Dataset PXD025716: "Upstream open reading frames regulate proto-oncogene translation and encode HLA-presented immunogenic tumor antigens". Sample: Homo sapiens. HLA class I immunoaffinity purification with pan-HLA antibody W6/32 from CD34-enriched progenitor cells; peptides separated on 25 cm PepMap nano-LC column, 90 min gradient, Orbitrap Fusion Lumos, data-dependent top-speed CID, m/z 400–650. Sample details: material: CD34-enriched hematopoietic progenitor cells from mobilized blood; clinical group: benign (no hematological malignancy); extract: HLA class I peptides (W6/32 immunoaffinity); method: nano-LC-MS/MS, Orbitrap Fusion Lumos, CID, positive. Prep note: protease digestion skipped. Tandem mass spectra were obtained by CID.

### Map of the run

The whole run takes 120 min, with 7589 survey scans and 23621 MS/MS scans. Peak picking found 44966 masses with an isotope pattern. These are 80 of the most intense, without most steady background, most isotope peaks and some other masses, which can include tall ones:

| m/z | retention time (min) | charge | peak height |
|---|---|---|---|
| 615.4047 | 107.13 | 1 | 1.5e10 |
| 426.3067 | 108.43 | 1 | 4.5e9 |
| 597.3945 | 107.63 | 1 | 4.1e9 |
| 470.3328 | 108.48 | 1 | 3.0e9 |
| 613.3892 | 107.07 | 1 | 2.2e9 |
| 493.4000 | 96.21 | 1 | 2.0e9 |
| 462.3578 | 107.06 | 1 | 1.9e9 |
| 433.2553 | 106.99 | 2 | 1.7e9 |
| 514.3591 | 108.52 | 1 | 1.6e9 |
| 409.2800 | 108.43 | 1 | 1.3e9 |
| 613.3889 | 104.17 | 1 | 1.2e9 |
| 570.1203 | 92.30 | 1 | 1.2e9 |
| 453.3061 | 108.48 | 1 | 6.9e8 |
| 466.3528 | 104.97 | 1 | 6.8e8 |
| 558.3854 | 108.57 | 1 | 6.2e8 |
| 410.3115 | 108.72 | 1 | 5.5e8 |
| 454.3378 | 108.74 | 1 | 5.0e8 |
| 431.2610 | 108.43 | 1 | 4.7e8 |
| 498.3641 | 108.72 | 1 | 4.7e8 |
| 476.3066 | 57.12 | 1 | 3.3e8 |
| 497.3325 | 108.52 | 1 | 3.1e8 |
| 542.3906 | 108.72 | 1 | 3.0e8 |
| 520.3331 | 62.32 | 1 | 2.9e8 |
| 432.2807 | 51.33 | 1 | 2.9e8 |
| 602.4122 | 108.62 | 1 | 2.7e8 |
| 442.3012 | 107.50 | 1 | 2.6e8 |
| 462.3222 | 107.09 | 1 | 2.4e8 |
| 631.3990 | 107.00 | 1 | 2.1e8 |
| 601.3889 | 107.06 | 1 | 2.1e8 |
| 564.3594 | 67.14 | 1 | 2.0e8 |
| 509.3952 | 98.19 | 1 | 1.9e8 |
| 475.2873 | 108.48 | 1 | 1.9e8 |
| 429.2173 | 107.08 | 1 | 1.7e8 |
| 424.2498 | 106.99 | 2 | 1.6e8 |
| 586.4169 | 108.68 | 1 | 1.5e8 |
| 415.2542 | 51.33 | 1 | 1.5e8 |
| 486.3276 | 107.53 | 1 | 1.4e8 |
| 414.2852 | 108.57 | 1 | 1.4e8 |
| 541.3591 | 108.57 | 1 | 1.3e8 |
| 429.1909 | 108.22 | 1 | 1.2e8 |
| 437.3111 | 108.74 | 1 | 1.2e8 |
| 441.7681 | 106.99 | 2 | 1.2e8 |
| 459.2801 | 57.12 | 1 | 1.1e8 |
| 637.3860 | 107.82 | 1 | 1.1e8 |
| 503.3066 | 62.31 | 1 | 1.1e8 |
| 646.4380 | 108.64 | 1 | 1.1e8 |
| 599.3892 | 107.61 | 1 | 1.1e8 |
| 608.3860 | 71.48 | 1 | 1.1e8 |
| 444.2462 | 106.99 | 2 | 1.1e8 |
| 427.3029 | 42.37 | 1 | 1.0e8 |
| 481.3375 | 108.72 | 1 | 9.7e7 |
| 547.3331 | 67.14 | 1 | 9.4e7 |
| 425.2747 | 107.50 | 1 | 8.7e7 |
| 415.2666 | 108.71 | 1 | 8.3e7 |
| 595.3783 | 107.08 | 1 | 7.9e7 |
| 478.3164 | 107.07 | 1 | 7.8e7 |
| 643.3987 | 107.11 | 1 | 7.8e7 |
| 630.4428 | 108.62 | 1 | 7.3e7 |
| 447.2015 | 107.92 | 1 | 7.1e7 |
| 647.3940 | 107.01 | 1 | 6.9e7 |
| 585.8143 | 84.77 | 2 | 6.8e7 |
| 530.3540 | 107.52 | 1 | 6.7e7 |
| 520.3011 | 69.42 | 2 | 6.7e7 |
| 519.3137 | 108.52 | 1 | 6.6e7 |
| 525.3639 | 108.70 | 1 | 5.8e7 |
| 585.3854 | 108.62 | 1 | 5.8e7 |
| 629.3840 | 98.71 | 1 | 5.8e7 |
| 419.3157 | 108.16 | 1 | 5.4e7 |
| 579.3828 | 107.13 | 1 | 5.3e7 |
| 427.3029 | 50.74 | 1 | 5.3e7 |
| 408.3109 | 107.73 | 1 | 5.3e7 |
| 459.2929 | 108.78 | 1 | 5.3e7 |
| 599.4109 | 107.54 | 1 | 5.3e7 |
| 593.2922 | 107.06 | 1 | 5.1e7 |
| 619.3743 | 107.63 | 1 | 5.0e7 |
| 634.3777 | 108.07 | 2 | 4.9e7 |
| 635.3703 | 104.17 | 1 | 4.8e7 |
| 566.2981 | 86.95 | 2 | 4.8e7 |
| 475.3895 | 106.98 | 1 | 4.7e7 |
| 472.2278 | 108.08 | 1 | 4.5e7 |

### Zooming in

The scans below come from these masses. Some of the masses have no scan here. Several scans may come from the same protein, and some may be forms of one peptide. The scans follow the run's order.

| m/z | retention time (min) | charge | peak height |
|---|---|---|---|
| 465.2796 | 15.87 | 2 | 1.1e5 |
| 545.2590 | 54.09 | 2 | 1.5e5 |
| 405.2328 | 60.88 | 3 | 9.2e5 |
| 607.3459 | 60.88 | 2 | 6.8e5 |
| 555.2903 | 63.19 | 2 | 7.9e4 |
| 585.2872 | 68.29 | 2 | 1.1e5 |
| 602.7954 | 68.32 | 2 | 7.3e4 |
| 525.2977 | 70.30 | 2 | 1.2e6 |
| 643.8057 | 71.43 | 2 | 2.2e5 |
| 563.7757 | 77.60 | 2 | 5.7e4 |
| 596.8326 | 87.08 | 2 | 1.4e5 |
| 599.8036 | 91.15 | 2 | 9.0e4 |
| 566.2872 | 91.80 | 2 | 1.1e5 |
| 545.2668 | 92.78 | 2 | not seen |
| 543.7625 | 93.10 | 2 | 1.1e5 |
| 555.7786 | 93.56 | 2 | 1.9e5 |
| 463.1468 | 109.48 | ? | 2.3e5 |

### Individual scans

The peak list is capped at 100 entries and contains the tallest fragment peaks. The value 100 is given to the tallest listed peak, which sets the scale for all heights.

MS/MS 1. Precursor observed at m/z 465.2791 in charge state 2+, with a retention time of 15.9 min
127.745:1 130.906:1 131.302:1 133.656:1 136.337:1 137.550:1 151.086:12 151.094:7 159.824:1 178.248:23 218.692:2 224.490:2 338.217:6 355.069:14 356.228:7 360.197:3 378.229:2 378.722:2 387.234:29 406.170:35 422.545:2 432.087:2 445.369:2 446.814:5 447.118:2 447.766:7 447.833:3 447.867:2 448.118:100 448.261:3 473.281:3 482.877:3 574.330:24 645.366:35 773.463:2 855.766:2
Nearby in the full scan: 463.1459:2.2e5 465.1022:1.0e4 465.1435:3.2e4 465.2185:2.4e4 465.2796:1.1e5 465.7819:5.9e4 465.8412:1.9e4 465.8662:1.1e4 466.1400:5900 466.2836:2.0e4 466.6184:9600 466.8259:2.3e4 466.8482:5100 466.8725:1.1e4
Ions assigned: 360.20 is y3 +NAR | 473.28 is y4 +L | 574.33 is y5 +T | 645.37 is y6 +A | 773.46 is y7 +K | 387.23 is y7²⁺ | 356.23 is b4 | 378.72 is y7-NH3²⁺ | 338.22 is b4-H2O
Potential peptides:
  GVKATLNAR (0.99)

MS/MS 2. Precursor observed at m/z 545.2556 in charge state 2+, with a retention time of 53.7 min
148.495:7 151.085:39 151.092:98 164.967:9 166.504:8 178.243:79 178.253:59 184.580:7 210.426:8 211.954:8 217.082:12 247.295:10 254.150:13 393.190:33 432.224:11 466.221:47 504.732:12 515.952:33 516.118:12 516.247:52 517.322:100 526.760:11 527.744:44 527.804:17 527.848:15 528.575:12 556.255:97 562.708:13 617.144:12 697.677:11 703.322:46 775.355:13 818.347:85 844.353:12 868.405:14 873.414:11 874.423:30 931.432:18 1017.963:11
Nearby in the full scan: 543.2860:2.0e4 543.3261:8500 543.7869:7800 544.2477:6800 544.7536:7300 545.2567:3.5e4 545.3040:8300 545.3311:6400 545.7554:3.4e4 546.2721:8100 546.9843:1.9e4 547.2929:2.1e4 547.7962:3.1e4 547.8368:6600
Ions assigned: 393.19 is y3 +M(ox)AR | 556.26 is y4 +Y | 703.32 is y5 +F | 818.35 is y6 +D | 931.43 is y7 +L | 466.22 is y7²⁺ | 844.35 is b7 | 254.15 is b3-H2O | 516.25 is b5-H2O
Potential peptides:
  GTLDFYM(ox)AR (0.99)

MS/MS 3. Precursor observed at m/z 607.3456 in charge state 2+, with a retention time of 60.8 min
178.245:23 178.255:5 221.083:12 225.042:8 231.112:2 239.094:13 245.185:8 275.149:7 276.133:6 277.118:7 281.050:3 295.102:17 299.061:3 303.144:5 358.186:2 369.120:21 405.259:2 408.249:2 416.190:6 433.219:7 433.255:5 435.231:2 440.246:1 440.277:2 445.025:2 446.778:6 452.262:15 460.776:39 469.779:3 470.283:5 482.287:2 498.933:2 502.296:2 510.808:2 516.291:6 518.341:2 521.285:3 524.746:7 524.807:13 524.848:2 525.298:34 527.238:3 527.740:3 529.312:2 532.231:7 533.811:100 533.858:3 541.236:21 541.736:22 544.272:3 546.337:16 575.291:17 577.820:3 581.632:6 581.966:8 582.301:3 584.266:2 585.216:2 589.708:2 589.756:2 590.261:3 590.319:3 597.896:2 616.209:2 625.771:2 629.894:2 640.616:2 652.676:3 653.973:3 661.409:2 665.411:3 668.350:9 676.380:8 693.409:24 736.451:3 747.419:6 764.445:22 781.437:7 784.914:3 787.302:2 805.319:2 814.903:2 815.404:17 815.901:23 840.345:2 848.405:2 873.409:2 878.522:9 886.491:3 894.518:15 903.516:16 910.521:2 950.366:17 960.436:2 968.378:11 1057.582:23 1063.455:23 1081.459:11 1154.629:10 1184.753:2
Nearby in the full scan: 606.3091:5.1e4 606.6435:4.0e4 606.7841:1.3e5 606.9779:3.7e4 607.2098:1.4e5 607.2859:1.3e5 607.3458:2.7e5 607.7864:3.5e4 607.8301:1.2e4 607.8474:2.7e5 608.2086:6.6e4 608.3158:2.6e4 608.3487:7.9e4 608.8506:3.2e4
Ions assigned: 521.29 is y4 | 668.35 is y5 +F | 781.44 is y6 +L | 894.52 is y7 +L | 1057.58 is y8 +Y | 433.26 is b3 +RYL | 546.34 is b4 +L | 693.41 is b5 +F | 764.45 is b6 +A | 460.78 is b7²⁺ +R | 524.81 is b8²⁺ +Q | 276.13 is y2-H2O | 277.12 is y2-NH3 | 433.22 is y3-NH3 | 303.14 is b2-NH3 | 529.31 is b4-NH3 | 676.38 is b5-NH3 | 747.42 is b6-NH3 | 903.52 is b7-NH3 | 452.26 is b7-NH3²⁺ | 516.29 is b8-NH3²⁺ | 405.26 is a3 | 518.34 is a4 | 665.41 is a5 | 736.45 is a6
Potential peptides:
  RYLLFARQF (0.99)
Probably co-isolated: EYM(ox)EHVYLI [z=2] - 245.19 is y2 | 408.25 is y3 | 805.32 is b6 | 968.38 is b7 | 1081.46 is b8

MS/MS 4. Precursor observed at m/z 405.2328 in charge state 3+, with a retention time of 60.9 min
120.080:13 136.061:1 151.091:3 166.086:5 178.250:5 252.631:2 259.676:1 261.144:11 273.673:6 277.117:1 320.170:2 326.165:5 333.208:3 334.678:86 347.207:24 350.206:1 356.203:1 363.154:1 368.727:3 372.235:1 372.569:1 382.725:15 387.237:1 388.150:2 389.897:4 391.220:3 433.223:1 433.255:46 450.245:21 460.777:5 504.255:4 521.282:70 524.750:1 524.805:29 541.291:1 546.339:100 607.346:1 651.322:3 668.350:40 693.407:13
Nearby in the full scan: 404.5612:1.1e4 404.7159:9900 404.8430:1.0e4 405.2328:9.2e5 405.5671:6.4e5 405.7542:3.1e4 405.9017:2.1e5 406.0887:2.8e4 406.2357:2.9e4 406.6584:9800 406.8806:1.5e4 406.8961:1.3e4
Same neutral mass as scan 3, at another charge and at about the same time. Shared peaks include that scan's b3, b4, b5, b7²⁺, b8²⁺, y4 and y5.
Ions assigned: 166.09 is y1 +F | 450.25 is y3 +RQ | 521.28 is y4 +A | 261.14 is y4²⁺ | 668.35 is y5 +F | 334.68 is y5²⁺ | 391.22 is y6²⁺ +L | 320.17 is b2 +RY | 433.26 is b3 +L | 546.34 is b4 +L | 273.67 is b4²⁺ | 693.41 is b5 +F | 347.21 is b5²⁺ | 382.73 is b6²⁺ +A | 460.78 is b7²⁺ +R | 524.81 is b8²⁺ +Q | 277.12 is y2-NH3 | 504.26 is y4-NH3 | 252.63 is y4-NH3²⁺ | 651.32 is y5-NH3 | 326.17 is y5-NH3²⁺ | 607.35 is prec²⁺ | 356.20 is internal ARQ | 120.08 is imm(F)
Potential peptides:
  RYLLFARQF (0.99)

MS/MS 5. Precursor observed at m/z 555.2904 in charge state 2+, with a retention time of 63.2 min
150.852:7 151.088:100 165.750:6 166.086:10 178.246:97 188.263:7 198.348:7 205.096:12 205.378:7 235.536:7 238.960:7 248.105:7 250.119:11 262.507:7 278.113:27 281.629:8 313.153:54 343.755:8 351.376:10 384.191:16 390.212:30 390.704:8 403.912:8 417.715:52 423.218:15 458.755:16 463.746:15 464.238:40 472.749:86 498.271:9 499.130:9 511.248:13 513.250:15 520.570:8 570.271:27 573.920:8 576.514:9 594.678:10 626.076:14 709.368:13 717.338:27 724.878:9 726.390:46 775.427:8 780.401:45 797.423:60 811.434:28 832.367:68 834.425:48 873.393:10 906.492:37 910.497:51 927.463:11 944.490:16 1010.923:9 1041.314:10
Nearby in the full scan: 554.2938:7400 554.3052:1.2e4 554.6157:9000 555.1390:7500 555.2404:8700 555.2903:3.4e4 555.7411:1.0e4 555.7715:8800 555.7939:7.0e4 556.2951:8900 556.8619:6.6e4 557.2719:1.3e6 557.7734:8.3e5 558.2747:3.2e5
Ions assigned: 166.09 is y1 +F | 726.39 is y6 | 313.15 is b3 +PSQ | 797.42 is b8 | 944.49 is b9 +F | 472.75 is b9²⁺ | 709.37 is y6-NH3 | 780.40 is b8-NH3 | 390.21 is b8-H2O²⁺ | 390.70 is b8-NH3²⁺ | 927.46 is b9-NH3 | 463.75 is b9-H2O²⁺ | 464.24 is b9-NH3²⁺
Potential peptides:
  PSQASLRGFF (0.80)
  SNRLPSAAFF (0.05)
Probably co-isolated: NYDFGPIHM(ox) [z=2] - 278.11 is b2 | 513.25 is y4 | 570.27 is y5 | 717.34 is y6 | 832.37 is y7

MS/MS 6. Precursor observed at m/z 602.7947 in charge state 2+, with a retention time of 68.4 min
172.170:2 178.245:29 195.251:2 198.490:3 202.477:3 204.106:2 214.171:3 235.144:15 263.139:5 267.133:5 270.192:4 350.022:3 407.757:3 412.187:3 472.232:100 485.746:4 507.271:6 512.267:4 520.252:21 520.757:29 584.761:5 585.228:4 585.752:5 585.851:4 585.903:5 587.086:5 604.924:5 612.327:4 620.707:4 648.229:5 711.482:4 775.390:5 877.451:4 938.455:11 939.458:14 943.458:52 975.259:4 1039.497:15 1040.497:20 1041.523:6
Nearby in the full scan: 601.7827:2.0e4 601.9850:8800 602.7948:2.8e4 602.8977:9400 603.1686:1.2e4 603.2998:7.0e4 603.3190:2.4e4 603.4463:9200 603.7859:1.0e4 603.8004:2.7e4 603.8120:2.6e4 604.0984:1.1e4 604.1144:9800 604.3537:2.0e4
Ions assigned: 267.13 is y2 +TF | 270.19 is b2 +RI | 612.33 is b5 +PNM | 775.39 is b6 +Y | 938.46 is b7 +Y | 1039.50 is b8 +T | 520.25 is b8²⁺ | 412.19 is y3-H2O
Potential peptides:
  RIPNMYYTF (0.99)

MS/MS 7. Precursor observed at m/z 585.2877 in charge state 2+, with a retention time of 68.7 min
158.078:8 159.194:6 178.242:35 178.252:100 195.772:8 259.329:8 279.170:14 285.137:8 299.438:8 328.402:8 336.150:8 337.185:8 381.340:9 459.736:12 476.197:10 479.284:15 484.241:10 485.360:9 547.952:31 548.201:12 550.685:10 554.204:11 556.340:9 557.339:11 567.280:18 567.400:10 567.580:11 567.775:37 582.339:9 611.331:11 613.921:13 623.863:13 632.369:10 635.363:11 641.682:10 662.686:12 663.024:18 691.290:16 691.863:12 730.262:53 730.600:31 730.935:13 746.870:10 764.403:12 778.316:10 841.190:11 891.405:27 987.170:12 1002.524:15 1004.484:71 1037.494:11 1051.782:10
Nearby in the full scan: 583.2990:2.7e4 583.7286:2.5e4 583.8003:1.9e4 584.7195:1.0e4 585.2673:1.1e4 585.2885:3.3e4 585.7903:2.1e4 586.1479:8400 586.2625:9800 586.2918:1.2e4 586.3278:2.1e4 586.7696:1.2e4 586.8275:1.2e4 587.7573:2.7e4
Ions assigned: 279.17 is y2 +LF | 479.28 is y4 +SL | 476.20 is b5 | 691.29 is b7 +SQ | 778.32 is b8 +S | 891.41 is b9 +L | 1004.48 is b10 +L
Potential peptides:
  AESSTSQSLLF (0.99)

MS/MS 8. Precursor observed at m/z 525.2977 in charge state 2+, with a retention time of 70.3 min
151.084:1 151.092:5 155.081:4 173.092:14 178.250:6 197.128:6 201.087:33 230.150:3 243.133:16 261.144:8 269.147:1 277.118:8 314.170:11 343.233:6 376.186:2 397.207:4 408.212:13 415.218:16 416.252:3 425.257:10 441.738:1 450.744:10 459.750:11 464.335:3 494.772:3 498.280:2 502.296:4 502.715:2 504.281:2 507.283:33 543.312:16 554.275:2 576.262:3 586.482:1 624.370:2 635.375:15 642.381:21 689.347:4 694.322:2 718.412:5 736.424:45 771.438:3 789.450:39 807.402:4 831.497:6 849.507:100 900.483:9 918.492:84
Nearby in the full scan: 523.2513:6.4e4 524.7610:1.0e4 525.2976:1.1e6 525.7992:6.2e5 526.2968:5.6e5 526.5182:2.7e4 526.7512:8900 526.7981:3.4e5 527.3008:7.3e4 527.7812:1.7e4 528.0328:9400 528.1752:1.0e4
Ions assigned: 261.14 is y2 +EI | 408.21 is y3 +F | 507.28 is y4 +V | 635.38 is y5 +K | 736.42 is y6 +T | 849.51 is y7 +L | 425.26 is y7²⁺ | 201.09 is b2 +AE | 314.17 is b3 +L | 415.22 is b4 +T | 543.31 is b5 +K | 642.38 is b6 +V | 789.45 is b7 +F | 918.49 is b8 +E | 459.75 is b8²⁺ | 243.13 is y2-H2O | 718.41 is y6-H2O | 831.50 is y7-H2O | 416.25 is y7-H2O²⁺ | 397.21 is b4-H2O | 624.37 is b6-H2O | 771.44 is b7-H2O | 900.48 is b8-H2O | 450.74 is b8-H2O²⁺ | 173.09 is a2 | 230.15 is internal TK | 277.12 is internal FE | 343.23 is internal LTK | 376.19 is internal VFE | 504.28 is internal KVFE
Potential peptides:
  AELTKVFEI (0.99)

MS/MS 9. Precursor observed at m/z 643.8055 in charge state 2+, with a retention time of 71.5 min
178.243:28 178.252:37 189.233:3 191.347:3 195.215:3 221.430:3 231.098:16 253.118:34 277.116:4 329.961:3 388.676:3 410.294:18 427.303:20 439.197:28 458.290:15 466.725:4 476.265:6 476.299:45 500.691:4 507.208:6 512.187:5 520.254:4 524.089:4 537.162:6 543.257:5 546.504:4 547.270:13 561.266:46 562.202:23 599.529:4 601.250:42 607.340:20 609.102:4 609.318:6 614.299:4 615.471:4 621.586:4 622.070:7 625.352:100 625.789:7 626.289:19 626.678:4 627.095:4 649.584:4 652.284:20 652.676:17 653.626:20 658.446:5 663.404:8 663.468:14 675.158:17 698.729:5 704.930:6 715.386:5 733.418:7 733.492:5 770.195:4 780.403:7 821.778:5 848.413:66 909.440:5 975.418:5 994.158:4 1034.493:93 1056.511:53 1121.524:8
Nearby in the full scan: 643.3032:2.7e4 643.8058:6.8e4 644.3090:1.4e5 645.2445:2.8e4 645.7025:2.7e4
Ions assigned: 253.12 is y2 +SF | 439.20 is y3 +W | 780.40 is y6 +KNV | 909.44 is y7 +E | 1056.51 is y8 +F | 231.10 is b2 +TE | 507.21 is b4 +FE | 848.41 is b7 +KNV | 1034.49 is b8 +W | 1121.52 is b9 +S | 561.27 is b9²⁺ | 520.25 is y4-H2O
Potential peptides:
  TEFEKNVWSF (0.99)

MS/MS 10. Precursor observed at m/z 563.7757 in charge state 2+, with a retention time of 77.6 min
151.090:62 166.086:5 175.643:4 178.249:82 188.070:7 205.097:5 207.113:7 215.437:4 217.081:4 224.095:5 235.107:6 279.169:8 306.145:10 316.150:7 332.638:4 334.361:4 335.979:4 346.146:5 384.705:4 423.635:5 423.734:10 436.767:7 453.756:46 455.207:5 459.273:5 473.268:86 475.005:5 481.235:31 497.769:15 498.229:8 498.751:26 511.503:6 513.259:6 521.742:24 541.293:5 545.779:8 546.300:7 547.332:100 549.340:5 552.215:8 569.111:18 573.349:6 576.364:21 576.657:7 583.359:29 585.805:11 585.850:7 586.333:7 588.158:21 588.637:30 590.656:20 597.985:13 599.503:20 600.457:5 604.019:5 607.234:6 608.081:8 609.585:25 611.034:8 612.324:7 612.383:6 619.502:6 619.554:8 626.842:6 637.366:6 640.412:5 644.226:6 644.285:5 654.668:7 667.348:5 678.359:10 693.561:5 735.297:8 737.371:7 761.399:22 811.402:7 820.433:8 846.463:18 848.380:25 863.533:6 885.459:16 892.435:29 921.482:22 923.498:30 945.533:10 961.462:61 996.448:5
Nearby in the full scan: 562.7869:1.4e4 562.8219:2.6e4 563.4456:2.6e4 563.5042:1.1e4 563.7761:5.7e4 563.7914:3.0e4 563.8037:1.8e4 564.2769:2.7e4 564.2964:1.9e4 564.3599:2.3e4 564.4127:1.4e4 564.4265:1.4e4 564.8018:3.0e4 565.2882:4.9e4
Ions assigned: 166.09 is y1 +F | 279.17 is y2 +L | 667.35 is y6 | 811.40 is y8 +GS | 217.08 is b2 +SE | 316.15 is b3 +V | 607.23 is b6 +GSM(ox) | 735.30 is b8 +GA | 848.38 is b9 +L | 961.46 is b10 +L
Potential peptides:
  SEVGSM(ox)GALLF (0.90)

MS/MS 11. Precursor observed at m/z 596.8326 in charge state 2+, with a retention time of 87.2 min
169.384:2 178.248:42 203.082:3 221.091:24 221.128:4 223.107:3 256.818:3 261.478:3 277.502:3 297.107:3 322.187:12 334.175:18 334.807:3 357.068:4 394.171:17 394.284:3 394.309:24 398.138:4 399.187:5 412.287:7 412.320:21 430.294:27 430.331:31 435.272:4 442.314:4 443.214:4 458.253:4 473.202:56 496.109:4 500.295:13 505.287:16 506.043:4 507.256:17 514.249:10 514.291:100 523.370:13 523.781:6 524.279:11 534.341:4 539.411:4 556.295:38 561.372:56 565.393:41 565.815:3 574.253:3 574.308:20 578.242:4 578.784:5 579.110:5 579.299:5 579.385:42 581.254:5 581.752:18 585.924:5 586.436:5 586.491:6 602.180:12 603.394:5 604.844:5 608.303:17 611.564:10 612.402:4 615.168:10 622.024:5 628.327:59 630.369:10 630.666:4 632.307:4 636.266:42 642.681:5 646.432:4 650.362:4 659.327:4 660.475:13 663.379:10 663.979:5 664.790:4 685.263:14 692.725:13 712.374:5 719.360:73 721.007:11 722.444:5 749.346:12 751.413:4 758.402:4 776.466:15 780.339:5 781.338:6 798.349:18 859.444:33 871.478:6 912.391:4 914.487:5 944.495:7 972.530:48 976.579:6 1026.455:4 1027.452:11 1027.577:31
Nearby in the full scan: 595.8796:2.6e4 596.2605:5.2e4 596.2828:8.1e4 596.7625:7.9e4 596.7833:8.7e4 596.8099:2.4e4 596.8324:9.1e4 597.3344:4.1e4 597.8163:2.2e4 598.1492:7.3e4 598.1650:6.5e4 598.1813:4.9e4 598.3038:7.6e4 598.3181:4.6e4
Ions assigned: 322.19 is y2 +RF | 435.27 is y3 +L | 534.34 is y4 +V | 663.38 is y5 +E | 776.47 is y6 +I | 976.58 is y8 +SI | 659.33 is b6 | 871.48 is b8 +VL | 1027.58 is b9 +R | 514.29 is b9²⁺ | 399.19 is b4-H2O | 505.29 is b9-H2O²⁺
Potential peptides:
  SESIIEVLRF (0.99)
Probably co-isolated: SYM(ox)WTINNF [z=2] - 394.17 is y3 | 398.14 is b3 | 507.26 is y4 | 608.30 is y5 | 685.26 is b5 | 798.35 is b6 | 912.39 is b7

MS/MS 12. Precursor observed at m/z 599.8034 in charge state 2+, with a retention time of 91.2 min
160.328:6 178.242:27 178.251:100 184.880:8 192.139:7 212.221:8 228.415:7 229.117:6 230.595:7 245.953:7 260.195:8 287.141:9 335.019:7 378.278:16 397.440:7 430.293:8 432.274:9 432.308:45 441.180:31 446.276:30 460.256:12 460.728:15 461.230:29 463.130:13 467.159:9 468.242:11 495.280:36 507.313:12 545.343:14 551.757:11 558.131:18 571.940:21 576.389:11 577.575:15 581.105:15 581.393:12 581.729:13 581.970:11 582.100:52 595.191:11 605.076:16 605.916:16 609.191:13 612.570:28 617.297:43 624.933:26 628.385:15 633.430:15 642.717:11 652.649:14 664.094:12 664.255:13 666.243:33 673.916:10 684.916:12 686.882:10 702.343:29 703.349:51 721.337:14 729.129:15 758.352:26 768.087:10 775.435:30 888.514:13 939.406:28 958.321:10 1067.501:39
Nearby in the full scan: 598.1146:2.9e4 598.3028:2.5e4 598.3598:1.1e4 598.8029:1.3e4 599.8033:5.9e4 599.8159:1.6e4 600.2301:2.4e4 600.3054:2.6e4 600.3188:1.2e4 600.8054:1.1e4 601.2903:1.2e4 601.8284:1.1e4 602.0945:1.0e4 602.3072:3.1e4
Ions assigned: none
Potential peptides: none found

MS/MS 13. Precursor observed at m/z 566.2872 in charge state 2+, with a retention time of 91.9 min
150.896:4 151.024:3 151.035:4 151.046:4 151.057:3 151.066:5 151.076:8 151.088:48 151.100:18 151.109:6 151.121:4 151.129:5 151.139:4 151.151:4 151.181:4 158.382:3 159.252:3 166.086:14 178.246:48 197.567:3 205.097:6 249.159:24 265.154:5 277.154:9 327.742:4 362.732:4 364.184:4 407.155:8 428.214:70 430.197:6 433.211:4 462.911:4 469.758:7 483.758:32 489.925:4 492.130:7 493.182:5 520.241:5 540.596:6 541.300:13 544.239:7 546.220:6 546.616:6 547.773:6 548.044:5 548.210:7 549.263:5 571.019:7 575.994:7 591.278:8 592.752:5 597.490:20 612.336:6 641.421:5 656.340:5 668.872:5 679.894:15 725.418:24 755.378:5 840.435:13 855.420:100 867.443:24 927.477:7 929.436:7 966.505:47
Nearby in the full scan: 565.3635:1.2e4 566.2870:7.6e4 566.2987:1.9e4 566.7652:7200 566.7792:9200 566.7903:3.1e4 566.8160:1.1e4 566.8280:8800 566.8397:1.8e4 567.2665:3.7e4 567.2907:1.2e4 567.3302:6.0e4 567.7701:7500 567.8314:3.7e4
Ions assigned: 205.10 is y1 +W | 407.16 is y3 +DS | 520.24 is y4 +L | 591.28 is y5 +A | 428.21 is b4 | 541.30 is b5 +L | 612.34 is b6 +A | 725.42 is b7 +L | 927.48 is b9 +DS
Potential peptides:
  QELGLALDSW (0.99)

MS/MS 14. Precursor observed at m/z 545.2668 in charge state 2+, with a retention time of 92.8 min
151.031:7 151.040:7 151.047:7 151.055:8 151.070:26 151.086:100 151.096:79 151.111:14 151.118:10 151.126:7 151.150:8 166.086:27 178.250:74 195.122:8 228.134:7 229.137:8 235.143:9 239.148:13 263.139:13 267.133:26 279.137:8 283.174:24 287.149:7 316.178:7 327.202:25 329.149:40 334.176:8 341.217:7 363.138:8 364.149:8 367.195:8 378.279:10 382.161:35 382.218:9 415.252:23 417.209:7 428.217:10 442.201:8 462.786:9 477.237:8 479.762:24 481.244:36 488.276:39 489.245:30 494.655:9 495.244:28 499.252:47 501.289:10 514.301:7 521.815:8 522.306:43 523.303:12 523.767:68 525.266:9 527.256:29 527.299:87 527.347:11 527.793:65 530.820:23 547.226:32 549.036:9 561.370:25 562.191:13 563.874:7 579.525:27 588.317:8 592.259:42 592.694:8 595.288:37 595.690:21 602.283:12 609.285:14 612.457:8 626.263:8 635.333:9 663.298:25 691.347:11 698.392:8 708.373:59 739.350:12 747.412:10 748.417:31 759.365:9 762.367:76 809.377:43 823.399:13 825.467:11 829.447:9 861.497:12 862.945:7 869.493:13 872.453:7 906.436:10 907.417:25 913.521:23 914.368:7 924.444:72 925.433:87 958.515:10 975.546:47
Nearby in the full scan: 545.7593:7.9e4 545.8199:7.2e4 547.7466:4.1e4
Ions assigned: 166.09 is y1 +F | 267.13 is y2 +T | 382.16 is y3 +D | 495.24 is y4 +L | 609.29 is y5 +N | 263.14 is b2 +VY | 334.18 is b3 +A | 481.24 is b4 +F | 595.29 is b5 +N | 708.37 is b6 +L | 823.40 is b7 +D | 924.44 is b8 +T | 364.15 is y3-H2O | 477.24 is y4-H2O | 592.26 is y5-NH3 | 809.38 is y7-H2O | 691.35 is b6-NH3 | 906.44 is b8-H2O | 907.42 is b8-NH3 | 235.14 is a2
Potential peptides:
  VYAFNLDTF (0.99)

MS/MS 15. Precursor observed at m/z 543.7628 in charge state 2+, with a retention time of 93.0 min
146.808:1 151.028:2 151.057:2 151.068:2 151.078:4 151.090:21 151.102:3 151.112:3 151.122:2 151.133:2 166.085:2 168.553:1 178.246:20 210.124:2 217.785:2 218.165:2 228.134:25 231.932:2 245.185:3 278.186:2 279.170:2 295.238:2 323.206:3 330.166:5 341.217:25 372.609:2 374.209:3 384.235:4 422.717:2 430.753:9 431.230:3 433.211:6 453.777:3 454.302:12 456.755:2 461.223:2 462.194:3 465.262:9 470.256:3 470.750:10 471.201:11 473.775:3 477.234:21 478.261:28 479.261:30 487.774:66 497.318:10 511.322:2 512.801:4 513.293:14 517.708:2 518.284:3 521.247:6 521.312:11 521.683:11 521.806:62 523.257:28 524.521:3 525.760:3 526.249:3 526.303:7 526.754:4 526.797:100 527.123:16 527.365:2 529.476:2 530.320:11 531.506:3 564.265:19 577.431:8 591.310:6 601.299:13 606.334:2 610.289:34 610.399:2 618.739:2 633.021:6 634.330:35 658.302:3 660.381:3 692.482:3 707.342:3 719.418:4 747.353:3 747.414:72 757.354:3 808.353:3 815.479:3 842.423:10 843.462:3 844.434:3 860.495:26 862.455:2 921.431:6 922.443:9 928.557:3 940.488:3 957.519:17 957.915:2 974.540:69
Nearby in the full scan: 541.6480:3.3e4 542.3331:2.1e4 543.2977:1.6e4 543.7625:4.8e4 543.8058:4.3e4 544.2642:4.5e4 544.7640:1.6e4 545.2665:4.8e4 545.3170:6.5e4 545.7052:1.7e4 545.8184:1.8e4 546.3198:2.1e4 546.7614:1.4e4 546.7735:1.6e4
Ions assigned: 166.09 is y1 +F | 279.17 is y2 +L | 523.26 is y4 +PM(ox) | 610.29 is y5 +S | 757.35 is y6 +F | 330.17 is b3 +SEI | 477.23 is b4 +F | 564.27 is b5 +S | 808.35 is b7 +PM(ox) | 921.43 is b8 +L
Potential peptides:
  SEIFSPM(ox)LF (0.90)

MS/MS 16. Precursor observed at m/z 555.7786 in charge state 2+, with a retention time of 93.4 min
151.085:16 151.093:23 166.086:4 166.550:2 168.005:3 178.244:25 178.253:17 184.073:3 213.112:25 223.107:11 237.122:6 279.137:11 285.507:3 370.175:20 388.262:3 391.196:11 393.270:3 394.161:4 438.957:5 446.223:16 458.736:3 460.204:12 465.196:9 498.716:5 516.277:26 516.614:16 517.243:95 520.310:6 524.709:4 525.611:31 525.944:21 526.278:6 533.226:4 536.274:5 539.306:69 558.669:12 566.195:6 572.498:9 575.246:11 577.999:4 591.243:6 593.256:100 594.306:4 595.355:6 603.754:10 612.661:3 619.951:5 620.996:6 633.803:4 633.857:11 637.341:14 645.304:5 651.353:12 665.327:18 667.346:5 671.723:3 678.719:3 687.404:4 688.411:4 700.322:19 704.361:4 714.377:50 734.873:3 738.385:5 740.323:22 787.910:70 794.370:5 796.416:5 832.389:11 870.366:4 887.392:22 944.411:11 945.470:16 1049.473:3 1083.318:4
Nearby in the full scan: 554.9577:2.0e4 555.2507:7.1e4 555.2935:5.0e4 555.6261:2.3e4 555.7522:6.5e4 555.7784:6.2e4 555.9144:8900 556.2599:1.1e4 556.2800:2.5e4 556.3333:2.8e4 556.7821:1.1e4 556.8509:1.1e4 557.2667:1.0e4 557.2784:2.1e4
Relative to scan 10, the neutral mass is about 15.99 Da lighter. Recurring here: that scan's y1. Shifted by that mass: scan 10's b6 to 591.24, b9 to 832.39, b10 to 945.47, y6 to 651.35.
Ions assigned: 166.09 is y1 +F | 520.31 is y5 | 651.35 is y6 +M | 738.39 is y7 +S | 460.20 is b5 | 591.24 is b6 +M | 832.39 is b9 +GAL | 945.47 is b10 +L
Potential peptides:
  SEVGSMGALLF (0.90)
Probably co-isolated: TYEAQFFGF [z=2] - 223.11 is y2 | 370.18 is y3 | 394.16 is b3 | 465.20 is b4 | 517.24 is y4 | 593.26 is b5 | 645.30 is y5 | 740.32 is b6 | 887.39 is b7 | 944.41 is b8

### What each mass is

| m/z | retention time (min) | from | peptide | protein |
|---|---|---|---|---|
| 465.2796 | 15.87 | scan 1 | GVKATLNAR | MCM6 |
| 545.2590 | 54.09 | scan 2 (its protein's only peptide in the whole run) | GTLDFYM(ox)AR | HMG20B (rests on one peptide) |
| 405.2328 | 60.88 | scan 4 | RYLLFARQF | MCM6 |
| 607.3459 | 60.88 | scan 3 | RYLLFARQF | MCM6 |
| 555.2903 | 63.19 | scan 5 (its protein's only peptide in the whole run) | PSQASLRGFF (uncertain) | ZNF18, if the peptide is right (rests on one peptide) |
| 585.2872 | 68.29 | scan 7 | AESSTSQSLLF | NUP153 |
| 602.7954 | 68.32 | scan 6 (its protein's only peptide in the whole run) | RIPNMYYTF | ZNF354C (rests on one peptide) |
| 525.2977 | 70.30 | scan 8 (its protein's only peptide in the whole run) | AELTKVFEI | GMFG (or a close relative) (rests on one peptide) |
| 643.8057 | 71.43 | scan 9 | TEFEKNVWSF | SEC31A |
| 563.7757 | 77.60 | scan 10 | SEVGSM(ox)GALLF | SEC61A1 |
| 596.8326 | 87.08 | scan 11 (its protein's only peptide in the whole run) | SESIIEVLRF | TMEM131 (rests on one peptide) |
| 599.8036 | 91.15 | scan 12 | not assigned | - |
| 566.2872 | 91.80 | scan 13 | QELGLALDSW | PFAS |
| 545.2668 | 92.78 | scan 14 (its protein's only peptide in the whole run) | VYAFNLDTF | KLHDC4 (rests on one peptide) |
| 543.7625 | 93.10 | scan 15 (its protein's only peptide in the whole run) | SEIFSPM(ox)LF | PIK3R1 (rests on one peptide) |
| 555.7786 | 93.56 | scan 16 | SEVGSMGALLF | SEC61A1 |
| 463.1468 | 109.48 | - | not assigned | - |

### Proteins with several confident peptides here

- Scans 1, 3 and 4: 2 peptides of DNA replication licensing factor MCM6 (MCM6, Q14566). These scans cover residues 488-496 and 574-582 of its 821 residues.